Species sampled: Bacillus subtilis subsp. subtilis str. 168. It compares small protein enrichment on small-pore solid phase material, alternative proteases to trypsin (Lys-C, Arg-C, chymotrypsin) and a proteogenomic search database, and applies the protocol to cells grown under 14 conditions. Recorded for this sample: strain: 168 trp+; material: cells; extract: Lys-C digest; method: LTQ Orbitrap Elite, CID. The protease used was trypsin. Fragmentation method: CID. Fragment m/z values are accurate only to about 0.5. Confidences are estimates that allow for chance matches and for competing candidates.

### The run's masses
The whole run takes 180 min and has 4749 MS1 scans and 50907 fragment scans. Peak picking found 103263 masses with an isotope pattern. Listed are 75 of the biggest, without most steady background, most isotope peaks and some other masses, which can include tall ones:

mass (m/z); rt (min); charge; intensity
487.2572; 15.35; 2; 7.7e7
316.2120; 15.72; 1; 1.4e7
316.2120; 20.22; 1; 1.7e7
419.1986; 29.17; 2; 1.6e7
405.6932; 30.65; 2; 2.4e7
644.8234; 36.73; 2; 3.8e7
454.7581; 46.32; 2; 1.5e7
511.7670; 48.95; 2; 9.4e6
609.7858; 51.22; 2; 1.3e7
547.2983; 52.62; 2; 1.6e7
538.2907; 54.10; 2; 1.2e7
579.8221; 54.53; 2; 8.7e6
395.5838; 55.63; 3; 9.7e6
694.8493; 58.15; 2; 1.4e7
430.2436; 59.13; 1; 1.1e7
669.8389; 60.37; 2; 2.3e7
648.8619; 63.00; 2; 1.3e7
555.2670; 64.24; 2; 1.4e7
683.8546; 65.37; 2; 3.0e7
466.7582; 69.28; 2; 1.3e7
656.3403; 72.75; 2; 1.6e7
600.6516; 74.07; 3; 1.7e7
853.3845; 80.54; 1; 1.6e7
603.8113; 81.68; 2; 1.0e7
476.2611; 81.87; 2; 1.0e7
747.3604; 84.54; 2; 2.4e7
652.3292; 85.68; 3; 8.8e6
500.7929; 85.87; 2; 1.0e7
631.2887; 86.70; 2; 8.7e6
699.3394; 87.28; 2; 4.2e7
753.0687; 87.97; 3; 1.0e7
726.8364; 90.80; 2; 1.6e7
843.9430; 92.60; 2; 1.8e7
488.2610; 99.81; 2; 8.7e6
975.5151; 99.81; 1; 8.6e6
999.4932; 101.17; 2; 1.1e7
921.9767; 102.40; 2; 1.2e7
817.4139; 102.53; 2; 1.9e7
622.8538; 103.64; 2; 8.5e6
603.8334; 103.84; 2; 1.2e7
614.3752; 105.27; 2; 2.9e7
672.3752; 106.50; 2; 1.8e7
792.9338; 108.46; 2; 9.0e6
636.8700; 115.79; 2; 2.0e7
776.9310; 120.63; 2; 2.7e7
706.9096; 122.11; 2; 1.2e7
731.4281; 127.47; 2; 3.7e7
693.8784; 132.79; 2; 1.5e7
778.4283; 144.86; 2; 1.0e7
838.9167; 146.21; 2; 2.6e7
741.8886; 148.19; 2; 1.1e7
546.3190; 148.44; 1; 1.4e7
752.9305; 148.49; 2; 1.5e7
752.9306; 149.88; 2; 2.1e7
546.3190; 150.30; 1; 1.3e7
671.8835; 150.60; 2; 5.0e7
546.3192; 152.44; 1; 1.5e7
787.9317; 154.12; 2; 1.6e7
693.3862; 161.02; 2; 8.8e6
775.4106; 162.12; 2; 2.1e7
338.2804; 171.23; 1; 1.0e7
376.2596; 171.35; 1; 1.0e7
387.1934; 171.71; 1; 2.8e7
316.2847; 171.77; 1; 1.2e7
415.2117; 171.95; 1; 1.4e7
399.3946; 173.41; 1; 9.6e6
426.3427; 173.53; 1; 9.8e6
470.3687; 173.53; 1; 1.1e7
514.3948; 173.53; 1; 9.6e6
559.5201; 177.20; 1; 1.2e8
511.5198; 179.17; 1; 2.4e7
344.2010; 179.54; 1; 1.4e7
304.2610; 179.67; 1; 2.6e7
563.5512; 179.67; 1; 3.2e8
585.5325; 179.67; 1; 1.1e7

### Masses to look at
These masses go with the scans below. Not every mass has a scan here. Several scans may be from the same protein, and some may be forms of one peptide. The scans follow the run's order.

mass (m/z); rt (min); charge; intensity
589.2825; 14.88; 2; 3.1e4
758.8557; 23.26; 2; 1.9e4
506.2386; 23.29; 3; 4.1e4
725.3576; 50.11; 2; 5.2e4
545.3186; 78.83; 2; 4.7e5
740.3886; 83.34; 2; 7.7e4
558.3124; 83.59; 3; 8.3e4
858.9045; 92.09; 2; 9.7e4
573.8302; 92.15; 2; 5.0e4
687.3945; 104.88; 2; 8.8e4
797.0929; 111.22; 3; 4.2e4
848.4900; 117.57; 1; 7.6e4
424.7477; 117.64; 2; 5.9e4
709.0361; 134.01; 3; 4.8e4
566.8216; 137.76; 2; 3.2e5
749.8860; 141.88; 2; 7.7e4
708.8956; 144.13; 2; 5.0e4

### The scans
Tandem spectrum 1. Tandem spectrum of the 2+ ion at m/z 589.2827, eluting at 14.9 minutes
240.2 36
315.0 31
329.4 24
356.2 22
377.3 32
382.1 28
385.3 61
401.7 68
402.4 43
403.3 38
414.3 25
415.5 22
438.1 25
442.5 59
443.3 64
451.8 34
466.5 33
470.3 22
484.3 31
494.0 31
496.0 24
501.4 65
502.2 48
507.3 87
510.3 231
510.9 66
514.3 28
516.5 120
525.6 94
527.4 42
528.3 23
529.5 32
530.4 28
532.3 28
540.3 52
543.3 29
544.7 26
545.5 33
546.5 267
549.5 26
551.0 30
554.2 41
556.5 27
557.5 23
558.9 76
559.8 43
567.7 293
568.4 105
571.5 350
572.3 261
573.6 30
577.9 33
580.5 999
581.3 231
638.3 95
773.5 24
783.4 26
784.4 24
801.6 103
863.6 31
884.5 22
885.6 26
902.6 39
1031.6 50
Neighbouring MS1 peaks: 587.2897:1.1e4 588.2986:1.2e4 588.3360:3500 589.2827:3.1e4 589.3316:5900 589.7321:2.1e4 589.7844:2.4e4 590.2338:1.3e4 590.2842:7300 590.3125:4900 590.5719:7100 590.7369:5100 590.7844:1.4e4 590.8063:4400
Best match: [Carbamyl]-DRVSHYTEK (fair, 70%)
Protein: UDP-N-acetylmuramoyl-tripeptide--D-alanyl-D-alanine ligase (murF, P96613), if the peptide is right
Assigned peaks: 377.3 is y3, 414.3 is b3, 484.3 is b4-NH3, 501.4 is b4, 510.3 is y8(2+), 516.5 is b8(2+), 540.3 is y4, 580.5 is parent-H2O(2+), 638.3 is b5, 783.4 is b6-H2O, 801.6 is b6, 863.6 is y7, 884.5 is b7-H2O, 902.6 is b7, 1031.6 is b8

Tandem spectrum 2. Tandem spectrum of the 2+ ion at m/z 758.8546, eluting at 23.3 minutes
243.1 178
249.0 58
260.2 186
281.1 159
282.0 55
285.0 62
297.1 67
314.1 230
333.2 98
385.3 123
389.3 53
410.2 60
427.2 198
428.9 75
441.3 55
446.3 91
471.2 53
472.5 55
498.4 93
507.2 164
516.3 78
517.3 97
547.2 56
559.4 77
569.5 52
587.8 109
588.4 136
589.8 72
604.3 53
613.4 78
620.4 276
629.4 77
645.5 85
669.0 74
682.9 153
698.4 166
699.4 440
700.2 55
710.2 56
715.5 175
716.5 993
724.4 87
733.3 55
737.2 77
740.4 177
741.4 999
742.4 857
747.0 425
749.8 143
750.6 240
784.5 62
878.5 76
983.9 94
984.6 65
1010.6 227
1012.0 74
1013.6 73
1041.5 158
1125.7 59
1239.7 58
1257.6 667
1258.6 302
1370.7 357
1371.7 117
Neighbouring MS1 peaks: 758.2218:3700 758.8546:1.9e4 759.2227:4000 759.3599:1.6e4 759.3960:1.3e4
Best match: YNNDTNRYSEIK (firm, 99%)
Protein: Uncharacterized protein YydD (yydD, Q45598)
Assigned peaks: 260.2 is b2-H2O or y2, 389.3 is y3, 446.3 is y7-H2O(2+), 507.2 is b4, 620.4 is y10(2+) or b10-H2O(2+), 629.4 is b10(2+), 749.8 is parent-H2O(2+), 878.5 is b7, 1010.6 is y8, 1013.6 is a8, 1041.5 is b8, 1125.7 is y9, 1239.7 is y10, 1257.6 is b10, 1258.6 is b10 13C, 1370.7 is b11, 1371.7 is b11 13C

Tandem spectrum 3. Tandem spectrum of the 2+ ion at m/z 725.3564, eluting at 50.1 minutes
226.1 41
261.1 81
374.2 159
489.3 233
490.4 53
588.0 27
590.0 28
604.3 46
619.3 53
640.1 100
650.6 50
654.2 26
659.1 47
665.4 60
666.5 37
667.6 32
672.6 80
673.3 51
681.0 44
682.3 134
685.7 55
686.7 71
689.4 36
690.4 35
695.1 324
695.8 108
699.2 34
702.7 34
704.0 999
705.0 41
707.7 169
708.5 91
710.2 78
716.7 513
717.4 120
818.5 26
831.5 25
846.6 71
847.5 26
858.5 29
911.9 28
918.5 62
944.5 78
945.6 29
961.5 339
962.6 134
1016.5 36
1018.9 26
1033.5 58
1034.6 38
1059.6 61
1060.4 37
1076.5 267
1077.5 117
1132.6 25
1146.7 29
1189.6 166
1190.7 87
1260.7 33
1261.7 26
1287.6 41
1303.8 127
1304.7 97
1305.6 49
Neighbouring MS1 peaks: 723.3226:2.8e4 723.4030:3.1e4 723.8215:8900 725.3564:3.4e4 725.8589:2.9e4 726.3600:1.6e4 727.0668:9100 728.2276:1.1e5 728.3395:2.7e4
Best match: [Carbamyl]-QYQRNIDDLNK (good, 90%)
Protein: Uncharacterized protein YydD (yydD, Q45598)
Assigned peaks: 261.1 is y2, 374.2 is y3, 489.3 is y4, 490.4 is y4 13C, 604.3 is y5, 619.3 is b4, 640.1 is y10(2+), 716.7 is parent-H2O(2+), 717.4 is y6, 818.5 is a6, 831.5 is y7, 944.5 is b7-NH3, 945.6 is b7-NH3 13C, 961.5 is b7, 962.6 is b7 13C, 1059.6 is b8-NH3, 1060.4 is b8-NH3 13C, 1076.5 is b8, 1077.5 is b8 13C, 1189.6 is b9, 1190.7 is b9 13C, 1260.7 is y10-H2O, 1303.8 is b10, 1304.7 is b10 13C

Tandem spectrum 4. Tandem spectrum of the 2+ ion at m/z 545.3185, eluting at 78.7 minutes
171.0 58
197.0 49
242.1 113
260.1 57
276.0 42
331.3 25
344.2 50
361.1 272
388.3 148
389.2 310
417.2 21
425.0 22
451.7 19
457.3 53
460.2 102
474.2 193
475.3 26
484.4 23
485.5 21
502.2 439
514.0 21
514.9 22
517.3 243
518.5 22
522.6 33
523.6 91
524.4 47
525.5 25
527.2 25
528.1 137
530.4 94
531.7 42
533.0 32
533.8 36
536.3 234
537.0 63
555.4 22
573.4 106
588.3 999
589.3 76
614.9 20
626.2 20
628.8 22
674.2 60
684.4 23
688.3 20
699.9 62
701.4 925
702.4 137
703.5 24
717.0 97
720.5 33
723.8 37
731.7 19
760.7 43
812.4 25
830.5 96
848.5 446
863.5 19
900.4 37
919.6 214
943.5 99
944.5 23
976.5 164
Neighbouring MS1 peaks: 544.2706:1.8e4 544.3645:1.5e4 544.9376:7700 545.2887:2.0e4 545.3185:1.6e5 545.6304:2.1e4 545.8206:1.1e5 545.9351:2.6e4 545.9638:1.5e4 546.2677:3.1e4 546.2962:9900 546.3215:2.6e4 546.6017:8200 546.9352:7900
Best match: LGAFIAEGALK (firm, 99%)
Protein: UDP-N-acetylmuramoyl-tripeptide--D-alanyl-D-alanine ligase (murF, P96613)
Assigned peaks: 171.0 is b2, 242.1 is b3, 260.1 is y2, 331.3 is y3, 361.1 is a4, 388.3 is y4, 389.2 is b4, 460.2 is y9(2+), 502.2 is b5, 517.3 is y5, 518.5 is y5 13C, 536.3 is parent-H2O(2+), 555.4 is b6-H2O, 573.4 is b6, 588.3 is y6, 589.3 is y6 13C, 701.4 is y7, 812.4 is b9-H2O, 830.5 is b9, 848.5 is y8, 919.6 is y9, 943.5 is b10, 944.5 is b10 13C, 976.5 is y10

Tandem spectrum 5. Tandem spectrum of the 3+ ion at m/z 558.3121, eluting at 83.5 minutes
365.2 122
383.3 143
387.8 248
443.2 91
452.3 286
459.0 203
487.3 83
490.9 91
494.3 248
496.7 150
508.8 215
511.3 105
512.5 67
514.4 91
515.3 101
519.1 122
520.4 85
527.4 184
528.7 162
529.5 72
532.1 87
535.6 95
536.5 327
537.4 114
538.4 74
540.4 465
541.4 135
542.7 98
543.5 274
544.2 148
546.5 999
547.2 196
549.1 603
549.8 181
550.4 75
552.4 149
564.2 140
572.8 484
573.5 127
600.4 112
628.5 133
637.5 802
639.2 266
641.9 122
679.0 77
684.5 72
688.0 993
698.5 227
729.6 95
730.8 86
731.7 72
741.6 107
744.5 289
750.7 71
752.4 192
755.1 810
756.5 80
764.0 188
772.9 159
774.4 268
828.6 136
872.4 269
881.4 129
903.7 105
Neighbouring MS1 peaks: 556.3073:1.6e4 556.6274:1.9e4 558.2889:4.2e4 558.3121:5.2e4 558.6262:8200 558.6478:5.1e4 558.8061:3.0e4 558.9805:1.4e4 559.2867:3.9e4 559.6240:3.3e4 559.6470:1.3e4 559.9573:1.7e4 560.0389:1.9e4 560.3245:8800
Best match: QGLTEQLESSARILK (firm, 99%)
Protein: Uncharacterized protein YydD (yydD, Q45598)
Assigned peaks: 387.8 is y7(2+), 452.3 is y8(2+), 508.8 is y9(2+), 511.3 is b5-H2O or y4-H2O, 572.8 is y10(2+) or b11(2+), 600.4 is y5, 637.5 is y11(2+), 679.0 is y12-H2O(2+), 688.0 is y12(2+), 744.5 is y13(2+), 755.1 is b14-H2O(2+), 764.0 is b14(2+) or y14-H2O(2+), 772.9 is y14(2+), 774.4 is y7

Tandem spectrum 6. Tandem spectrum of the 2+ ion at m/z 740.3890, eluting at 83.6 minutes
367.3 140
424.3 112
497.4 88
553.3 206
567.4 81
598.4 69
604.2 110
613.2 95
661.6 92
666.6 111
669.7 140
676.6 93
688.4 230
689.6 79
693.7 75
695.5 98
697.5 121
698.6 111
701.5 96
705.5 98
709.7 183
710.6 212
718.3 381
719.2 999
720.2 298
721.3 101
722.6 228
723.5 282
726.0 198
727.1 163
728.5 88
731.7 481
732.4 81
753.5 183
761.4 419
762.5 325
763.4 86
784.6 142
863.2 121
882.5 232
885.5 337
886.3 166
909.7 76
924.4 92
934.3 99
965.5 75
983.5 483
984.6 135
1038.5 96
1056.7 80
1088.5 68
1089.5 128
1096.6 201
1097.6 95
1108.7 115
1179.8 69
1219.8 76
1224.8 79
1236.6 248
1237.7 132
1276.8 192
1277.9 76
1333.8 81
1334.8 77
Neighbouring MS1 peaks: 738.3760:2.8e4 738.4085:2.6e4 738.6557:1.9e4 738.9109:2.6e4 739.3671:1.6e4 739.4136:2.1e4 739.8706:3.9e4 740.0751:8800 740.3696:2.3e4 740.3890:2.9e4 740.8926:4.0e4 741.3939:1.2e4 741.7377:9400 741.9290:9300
Best match: AAIQLTESLEGYGK (firm, 99%)
Protein: UDP-N-acetylmuramoyl-tripeptide--D-alanyl-D-alanine ligase (murF, P96613)
Assigned peaks: 367.3 is y3 or b4-NH3, 424.3 is y4, 497.4 is b5, 553.3 is y5, 598.4 is b6, 731.7 is parent-H2O(2+), 753.5 is y7, 882.5 is y8, 909.7 is b9-H2O, 965.5 is y9-H2O, 983.5 is y9, 984.6 is y9 13C, 1038.5 is b10-H2O, 1056.7 is b10, 1096.6 is y10, 1097.6 is y10 13C, 1224.8 is y11, 1276.8 is b12, 1277.9 is b12 13C, 1333.8 is b13, 1334.8 is b13 13C

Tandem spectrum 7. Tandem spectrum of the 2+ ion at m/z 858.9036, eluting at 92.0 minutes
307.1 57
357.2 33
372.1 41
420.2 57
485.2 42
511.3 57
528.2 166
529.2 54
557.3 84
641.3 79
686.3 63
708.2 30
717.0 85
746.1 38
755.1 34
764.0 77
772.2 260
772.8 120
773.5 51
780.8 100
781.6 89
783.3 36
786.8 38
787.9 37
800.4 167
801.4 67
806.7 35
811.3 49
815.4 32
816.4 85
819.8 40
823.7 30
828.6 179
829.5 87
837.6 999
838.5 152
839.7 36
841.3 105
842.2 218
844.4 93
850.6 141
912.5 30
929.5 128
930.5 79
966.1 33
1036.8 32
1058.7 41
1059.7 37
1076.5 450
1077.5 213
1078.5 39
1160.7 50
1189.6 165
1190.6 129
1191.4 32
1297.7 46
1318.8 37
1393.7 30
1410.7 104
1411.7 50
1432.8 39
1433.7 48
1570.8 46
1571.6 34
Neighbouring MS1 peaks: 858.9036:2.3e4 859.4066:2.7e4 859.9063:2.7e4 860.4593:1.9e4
Best match: [Carbamyl]-IQNEIFENEHIC[Carbamidomethyl]K (good, 90%)
Protein: Uncharacterized protein YydD (yydD, Q45598)
Assigned peaks: 307.1 is y2, 420.2 is y3, 511.3 is b4-NH3, 528.2 is b4, 529.2 is b4 13C, 557.3 is y4, 641.3 is b5, 686.3 is y5, 717.0 is y11(2+), 780.8 is y12(2+), 783.3 is y6-NH3, 800.4 is y6, 801.4 is y6 13C, 912.5 is y7-NH3, 929.5 is y7, 930.5 is y7 13C, 1076.5 is y8, 1077.5 is y8 13C, 1189.6 is y9, 1190.6 is y9 13C, 1297.7 is b10, 1318.8 is y10, 1393.7 is b11-NH3, 1410.7 is b11, 1411.7 is b11 13C, 1432.8 is y11, 1570.8 is b12, 1571.6 is b12 13C

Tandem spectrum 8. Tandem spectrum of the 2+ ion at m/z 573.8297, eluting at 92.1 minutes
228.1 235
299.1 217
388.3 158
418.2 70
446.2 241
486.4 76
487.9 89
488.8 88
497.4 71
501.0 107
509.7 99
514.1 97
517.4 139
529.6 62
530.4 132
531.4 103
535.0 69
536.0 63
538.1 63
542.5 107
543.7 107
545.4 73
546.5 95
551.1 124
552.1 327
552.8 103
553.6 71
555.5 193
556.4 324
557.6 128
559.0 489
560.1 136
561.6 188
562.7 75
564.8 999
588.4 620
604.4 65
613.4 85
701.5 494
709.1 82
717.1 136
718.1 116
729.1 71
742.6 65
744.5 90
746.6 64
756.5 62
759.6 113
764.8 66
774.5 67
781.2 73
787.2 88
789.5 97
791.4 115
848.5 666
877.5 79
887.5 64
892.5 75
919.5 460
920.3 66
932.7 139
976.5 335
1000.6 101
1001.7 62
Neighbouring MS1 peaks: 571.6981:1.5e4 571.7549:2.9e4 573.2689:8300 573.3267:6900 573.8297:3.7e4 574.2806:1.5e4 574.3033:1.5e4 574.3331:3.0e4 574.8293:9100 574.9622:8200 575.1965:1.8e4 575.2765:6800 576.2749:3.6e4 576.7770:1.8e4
Relative to scan 4, the neutral mass is about 57.02 Da heavier. Recurring here: scan 4's y4, y5, y6, y7, y8, y9 and y10. Shifted by that mass: scan 4's b2 to 228.1, b3 to 299.1, b4 to 446.2, b9 to 887.5, b10 to 1000.6.
Best match: [Carbamidomethyl]-LGAFIAEGALK (fair, 80%)
Protein: UDP-N-acetylmuramoyl-tripeptide--D-alanyl-D-alanine ligase (murF, P96613), if the peptide is right
Assigned peaks: 228.1 is b2, 299.1 is b3, 388.3 is y4, 418.2 is a4, 446.2 is b4, 517.4 is y5, 564.8 is parent-H2O(2+), 588.4 is y6, 701.5 is y7, 848.5 is y8, 887.5 is b9, 919.5 is y9, 976.5 is y10, 1000.6 is b10, 1001.7 is b10 13C

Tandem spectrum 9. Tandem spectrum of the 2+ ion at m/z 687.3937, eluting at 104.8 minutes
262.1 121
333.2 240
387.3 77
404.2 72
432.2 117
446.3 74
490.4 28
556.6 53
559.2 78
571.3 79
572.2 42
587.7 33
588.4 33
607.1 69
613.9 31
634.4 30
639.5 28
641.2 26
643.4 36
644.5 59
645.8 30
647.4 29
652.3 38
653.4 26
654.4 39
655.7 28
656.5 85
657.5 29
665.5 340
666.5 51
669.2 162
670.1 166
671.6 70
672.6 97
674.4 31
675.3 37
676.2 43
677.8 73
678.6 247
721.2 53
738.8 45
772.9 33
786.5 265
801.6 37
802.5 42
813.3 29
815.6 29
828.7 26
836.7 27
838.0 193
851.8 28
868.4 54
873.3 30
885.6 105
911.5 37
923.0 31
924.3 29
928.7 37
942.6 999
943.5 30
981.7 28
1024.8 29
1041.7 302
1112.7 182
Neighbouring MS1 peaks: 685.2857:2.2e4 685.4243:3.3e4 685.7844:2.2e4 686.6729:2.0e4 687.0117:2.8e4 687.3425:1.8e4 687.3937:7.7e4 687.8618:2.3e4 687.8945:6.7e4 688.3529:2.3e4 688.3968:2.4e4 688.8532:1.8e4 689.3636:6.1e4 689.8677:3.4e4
Best match: FNAVGVNIILGEK (firm, 99%)
Protein: Uncharacterized protein YydD (yydD, Q45598)
Assigned peaks: 262.1 is b2, 333.2 is b3 or y3, 404.2 is a4, 432.2 is b4, 446.3 is y4, 571.3 is b6-NH3, 588.4 is b6, 613.9 is y12(2+), 654.4 is y6-H2O, 672.6 is y6, 674.4 is a7, 678.6 is parent-H2O(2+), 786.5 is y7, 815.6 is b8, 885.6 is y8, 911.5 is b9-NH3, 942.6 is y9, 943.5 is y9 13C, 1041.7 is y10, 1112.7 is y11

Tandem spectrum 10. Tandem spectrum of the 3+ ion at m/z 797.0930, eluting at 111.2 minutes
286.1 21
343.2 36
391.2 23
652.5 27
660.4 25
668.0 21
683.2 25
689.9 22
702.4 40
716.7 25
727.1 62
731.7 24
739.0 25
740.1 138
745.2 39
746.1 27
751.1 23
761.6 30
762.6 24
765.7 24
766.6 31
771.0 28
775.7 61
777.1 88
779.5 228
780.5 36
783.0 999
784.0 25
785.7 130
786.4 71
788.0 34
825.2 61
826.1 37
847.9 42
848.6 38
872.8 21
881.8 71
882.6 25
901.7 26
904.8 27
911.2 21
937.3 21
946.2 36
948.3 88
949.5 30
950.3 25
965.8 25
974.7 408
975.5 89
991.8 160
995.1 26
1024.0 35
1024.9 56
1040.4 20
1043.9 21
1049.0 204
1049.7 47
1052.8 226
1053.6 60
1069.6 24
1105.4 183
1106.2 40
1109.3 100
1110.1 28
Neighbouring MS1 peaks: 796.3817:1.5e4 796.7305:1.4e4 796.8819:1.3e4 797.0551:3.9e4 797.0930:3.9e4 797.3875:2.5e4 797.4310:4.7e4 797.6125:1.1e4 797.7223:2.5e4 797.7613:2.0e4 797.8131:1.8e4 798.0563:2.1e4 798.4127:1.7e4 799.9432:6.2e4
Best match: [Carbamyl]-HINSSLLENRIGQYFVTINK (tentative, 40%)
Protein: Uncharacterized protein YydD (yydD, Q45598), if the peptide is right
Assigned peaks: 727.1 is y12(2+), 847.9 is y14(2+), 948.3 is y16(2+), 991.8 is y17(2+), 1049.0 is y18(2+), 1069.6 is y9, 1105.4 is y19(2+)

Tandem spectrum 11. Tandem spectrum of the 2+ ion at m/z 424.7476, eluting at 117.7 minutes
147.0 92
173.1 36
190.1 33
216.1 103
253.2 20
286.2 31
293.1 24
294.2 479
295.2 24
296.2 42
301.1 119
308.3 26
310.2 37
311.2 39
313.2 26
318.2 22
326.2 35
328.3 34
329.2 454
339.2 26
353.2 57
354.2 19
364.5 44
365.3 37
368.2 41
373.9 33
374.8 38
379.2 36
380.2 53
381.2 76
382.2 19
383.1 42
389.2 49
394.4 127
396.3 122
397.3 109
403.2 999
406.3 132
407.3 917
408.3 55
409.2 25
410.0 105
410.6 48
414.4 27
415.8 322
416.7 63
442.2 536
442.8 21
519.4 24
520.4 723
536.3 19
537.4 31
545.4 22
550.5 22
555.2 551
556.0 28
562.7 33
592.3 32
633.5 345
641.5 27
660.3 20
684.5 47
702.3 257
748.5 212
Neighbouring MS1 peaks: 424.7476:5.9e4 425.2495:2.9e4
Best match: [Carbamyl]-GDLILFK (good, 90%)
Protein: UDP-N-acetylmuramoyl-tripeptide--D-alanyl-D-alanine ligase (murF, P96613)
Assigned peaks: 147.0 is y1, 216.1 is b2, 294.2 is y2, 301.1 is a3, 311.2 is b3-H2O, 329.2 is b3, 407.3 is y3, 408.3 is y3 13C, 415.8 is parent-H2O(2+), 442.2 is b4, 520.4 is y4, 555.2 is b5, 556.0 is b5 13C, 633.5 is y5, 684.5 is b6-H2O, 702.3 is b6, 748.5 is y6

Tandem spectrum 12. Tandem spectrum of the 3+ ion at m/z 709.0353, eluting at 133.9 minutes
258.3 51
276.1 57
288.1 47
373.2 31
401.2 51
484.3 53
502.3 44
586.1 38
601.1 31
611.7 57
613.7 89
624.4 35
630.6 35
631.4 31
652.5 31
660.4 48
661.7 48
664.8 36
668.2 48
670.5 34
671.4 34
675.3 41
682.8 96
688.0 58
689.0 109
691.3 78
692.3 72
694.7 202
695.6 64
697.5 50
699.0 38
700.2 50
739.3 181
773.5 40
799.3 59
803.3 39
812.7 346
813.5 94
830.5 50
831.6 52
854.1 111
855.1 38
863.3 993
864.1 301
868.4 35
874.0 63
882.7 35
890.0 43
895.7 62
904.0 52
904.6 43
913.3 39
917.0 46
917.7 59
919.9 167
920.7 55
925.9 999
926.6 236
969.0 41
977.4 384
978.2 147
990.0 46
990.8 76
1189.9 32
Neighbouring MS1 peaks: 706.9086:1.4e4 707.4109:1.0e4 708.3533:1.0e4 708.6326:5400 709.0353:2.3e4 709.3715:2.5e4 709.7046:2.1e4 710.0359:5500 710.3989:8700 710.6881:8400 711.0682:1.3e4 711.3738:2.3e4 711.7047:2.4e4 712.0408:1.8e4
Best match: [Carbamyl]-EDITFAALREYIIRDEK (good, 85%)
Protein: Uncharacterized protein YydD (yydD, Q45598)
Assigned peaks: 276.1 is y2, 288.1 is b2, 401.2 is b3, 502.3 is b4, 613.7 is y15(3+), 660.4 is y5, 694.7 is y11-H2O(2+) or y11-NH3(2+), 739.3 is y12(2+), 773.5 is y6, 812.7 is y13(2+), 854.1 is y14-H2O(2+), 863.3 is y14(2+), 904.6 is b8, 919.9 is y15(2+), 925.9 is b15(2+), 977.4 is y16(2+), 990.0 is b16(2+)

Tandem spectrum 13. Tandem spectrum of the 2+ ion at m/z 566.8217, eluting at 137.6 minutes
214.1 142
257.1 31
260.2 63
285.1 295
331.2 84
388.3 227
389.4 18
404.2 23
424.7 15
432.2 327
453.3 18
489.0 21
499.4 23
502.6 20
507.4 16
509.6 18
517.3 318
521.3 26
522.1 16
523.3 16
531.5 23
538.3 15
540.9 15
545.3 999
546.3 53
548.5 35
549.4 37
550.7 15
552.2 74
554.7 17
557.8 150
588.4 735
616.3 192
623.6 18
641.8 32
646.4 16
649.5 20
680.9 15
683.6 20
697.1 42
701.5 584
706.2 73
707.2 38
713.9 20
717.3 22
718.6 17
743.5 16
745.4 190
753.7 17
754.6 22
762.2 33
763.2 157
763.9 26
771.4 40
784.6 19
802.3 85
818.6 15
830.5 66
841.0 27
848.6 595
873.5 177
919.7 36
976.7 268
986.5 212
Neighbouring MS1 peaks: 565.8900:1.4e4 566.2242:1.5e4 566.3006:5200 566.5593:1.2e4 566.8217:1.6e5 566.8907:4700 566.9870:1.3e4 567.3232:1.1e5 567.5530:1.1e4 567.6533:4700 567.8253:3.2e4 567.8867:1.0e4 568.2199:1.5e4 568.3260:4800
Compared with scan 4, this peptide measures about 43.01 Da heavier. Shared peaks include scan 4's y3, y4, y5, y6, y7, y8, y9 and y10. Moved by the same mass: that scan's b2 to 214.1, b3 to 285.1, b4 to 432.2, b5 to 545.3, b6 to 616.3.
Best match: [Carbamyl]-LGAFIAEGALK (good, 90%)
Protein: UDP-N-acetylmuramoyl-tripeptide--D-alanyl-D-alanine ligase (murF, P96613)
Assigned peaks: 214.1 is b2, 257.1 is a3, 260.2 is y2, 285.1 is b3, 331.2 is y3, 388.3 is y4, 389.4 is y4 13C, 404.2 is a4, 432.2 is b4, 489.0 is y10(2+), 499.4 is y5-H2O, 517.3 is y5, 545.3 is b5, 546.3 is b5 13C, 557.8 is parent-H2O(2+), 588.4 is y6, 616.3 is b6, 701.5 is y7, 745.4 is b7, 802.3 is b8, 830.5 is y8-H2O, 848.6 is y8, 873.5 is b9, 919.7 is y9, 976.7 is y10, 986.5 is b10

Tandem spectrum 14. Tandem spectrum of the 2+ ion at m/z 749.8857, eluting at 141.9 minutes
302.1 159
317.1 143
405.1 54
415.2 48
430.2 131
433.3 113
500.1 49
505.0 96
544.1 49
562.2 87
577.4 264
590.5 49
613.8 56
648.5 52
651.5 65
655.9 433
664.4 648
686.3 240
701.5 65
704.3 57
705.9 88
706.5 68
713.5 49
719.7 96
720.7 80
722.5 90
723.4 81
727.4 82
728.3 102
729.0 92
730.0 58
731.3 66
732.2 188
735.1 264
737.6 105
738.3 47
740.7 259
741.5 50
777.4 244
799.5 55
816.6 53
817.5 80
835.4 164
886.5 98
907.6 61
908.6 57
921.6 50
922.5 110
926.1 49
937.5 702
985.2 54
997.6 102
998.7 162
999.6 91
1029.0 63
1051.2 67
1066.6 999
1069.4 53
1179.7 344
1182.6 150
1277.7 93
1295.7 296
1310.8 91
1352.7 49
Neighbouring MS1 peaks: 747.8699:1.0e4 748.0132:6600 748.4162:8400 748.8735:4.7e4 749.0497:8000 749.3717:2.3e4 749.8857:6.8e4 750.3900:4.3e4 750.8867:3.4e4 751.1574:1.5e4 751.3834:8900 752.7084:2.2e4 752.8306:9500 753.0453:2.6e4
Best match: STMIEC[Carbamidomethyl]ISFLLGK (firm, 99%)
Protein: Uncharacterized protein YydD (yydD, Q45598)
Assigned peaks: 302.1 is b3-H2O, 317.1 is y3, 415.2 is b4-H2O, 430.2 is y4, 433.3 is b4, 544.1 is b5-H2O, 562.2 is b5, 577.4 is y5, 590.5 is y10(2+), 655.9 is y11(2+), 664.4 is y6, 704.3 is b6-H2O, 706.5 is y12(2+), 740.7 is parent-H2O(2+), 777.4 is y7, 817.5 is b7-H2O, 835.4 is b7, 922.5 is b8, 937.5 is y8, 1066.6 is y9, 1069.4 is b9, 1179.7 is y10, 1182.6 is b10, 1277.7 is b11-H2O, 1295.7 is b11, 1310.8 is y11, 1352.7 is b12

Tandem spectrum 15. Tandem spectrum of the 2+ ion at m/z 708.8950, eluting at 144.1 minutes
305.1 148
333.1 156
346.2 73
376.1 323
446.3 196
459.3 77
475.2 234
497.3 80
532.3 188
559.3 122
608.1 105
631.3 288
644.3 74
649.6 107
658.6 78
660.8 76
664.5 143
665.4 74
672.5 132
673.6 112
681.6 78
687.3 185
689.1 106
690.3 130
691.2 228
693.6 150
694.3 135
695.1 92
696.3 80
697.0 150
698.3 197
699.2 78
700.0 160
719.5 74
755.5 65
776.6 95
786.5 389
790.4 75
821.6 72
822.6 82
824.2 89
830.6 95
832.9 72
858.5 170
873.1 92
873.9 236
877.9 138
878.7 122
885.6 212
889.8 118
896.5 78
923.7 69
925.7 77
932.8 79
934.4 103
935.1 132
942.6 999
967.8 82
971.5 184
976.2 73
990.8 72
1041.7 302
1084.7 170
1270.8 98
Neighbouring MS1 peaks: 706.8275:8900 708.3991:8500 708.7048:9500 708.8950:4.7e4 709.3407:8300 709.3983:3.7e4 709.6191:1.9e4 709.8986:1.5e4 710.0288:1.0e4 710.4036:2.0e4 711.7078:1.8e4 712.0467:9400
Compared with scan 9, the neutral mass is about 43.00 Da heavier. Shared peaks include scan 9's y4, y6, y7, y8, y9 and y10. Shifted by that mass: scan 9's b2 to 305.1, b4 to 475.2, b6 to 631.3, b8 to 858.5.
Best match: [Carbamyl]-FNAVGVNIILGEK (good, 90%)
Protein: Uncharacterized protein YydD (yydD, Q45598)
Assigned peaks: 305.1 is b2, 333.1 is y3, 376.1 is b3, 446.3 is y4, 475.2 is b4, 532.3 is b5, 559.3 is y5, 631.3 is b6, 672.5 is y6, 700.0 is parent-H2O(2+), 786.5 is y7, 858.5 is b8, 885.6 is y8, 925.7 is y9-NH3, 942.6 is y9, 971.5 is b9, 1041.7 is y10, 1084.7 is b10, 1270.8 is b12

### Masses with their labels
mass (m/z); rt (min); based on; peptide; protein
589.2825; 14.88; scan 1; [Carbamyl]-DRVSHYTEK (uncertain); murF, if the peptide is right
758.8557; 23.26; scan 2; YNNDTNRYSEIK; yydD
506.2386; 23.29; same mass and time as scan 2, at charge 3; YNNDTNRYSEIK; yydD
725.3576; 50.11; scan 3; [Carbamyl]-QYQRNIDDLNK; yydD
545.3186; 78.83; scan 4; LGAFIAEGALK; murF
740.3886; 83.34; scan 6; AAIQLTESLEGYGK; murF
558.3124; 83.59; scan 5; QGLTEQLESSARILK; yydD
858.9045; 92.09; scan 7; [Carbamyl]-IQNEIFENEHIC[Carbamidomethyl]K; yydD
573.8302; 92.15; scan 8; [Carbamidomethyl]-LGAFIAEGALK (uncertain); murF, if the peptide is right
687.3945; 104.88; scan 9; FNAVGVNIILGEK; yydD
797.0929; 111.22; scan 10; [Carbamyl]-HINSSLLENRIGQYFVTINK (only a guess); yydD, if the peptide is right
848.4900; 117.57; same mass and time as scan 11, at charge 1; [Carbamyl]-GDLILFK; murF
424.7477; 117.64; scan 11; [Carbamyl]-GDLILFK; murF
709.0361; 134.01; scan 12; [Carbamyl]-EDITFAALREYIIRDEK; yydD
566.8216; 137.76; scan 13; [Carbamyl]-LGAFIAEGALK; murF
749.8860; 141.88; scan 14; STMIEC[Carbamidomethyl]ISFLLGK; yydD
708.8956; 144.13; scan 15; [Carbamyl]-FNAVGVNIILGEK; yydD

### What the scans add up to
- Scans 2, 3, 5, 7, 9, 12, 14 and 15: 7 peptides of Uncharacterized protein YydD (yydD, Q45598). These scans cover residues 23-35, 48-60, 139-155, 243-254, 260-283 and 350-364 of its 586 residues. Scan 10 may belong here too.
- Scans 4, 6, 11 and 13: 3 peptides of UDP-N-acetylmuramoyl-tripeptide--D-alanyl-D-alanine ligase (murF, P96613). These scans cover residues 341-354, 394-404 and 431-437 of its 457 residues. Scans 1 and 8 may belong here too.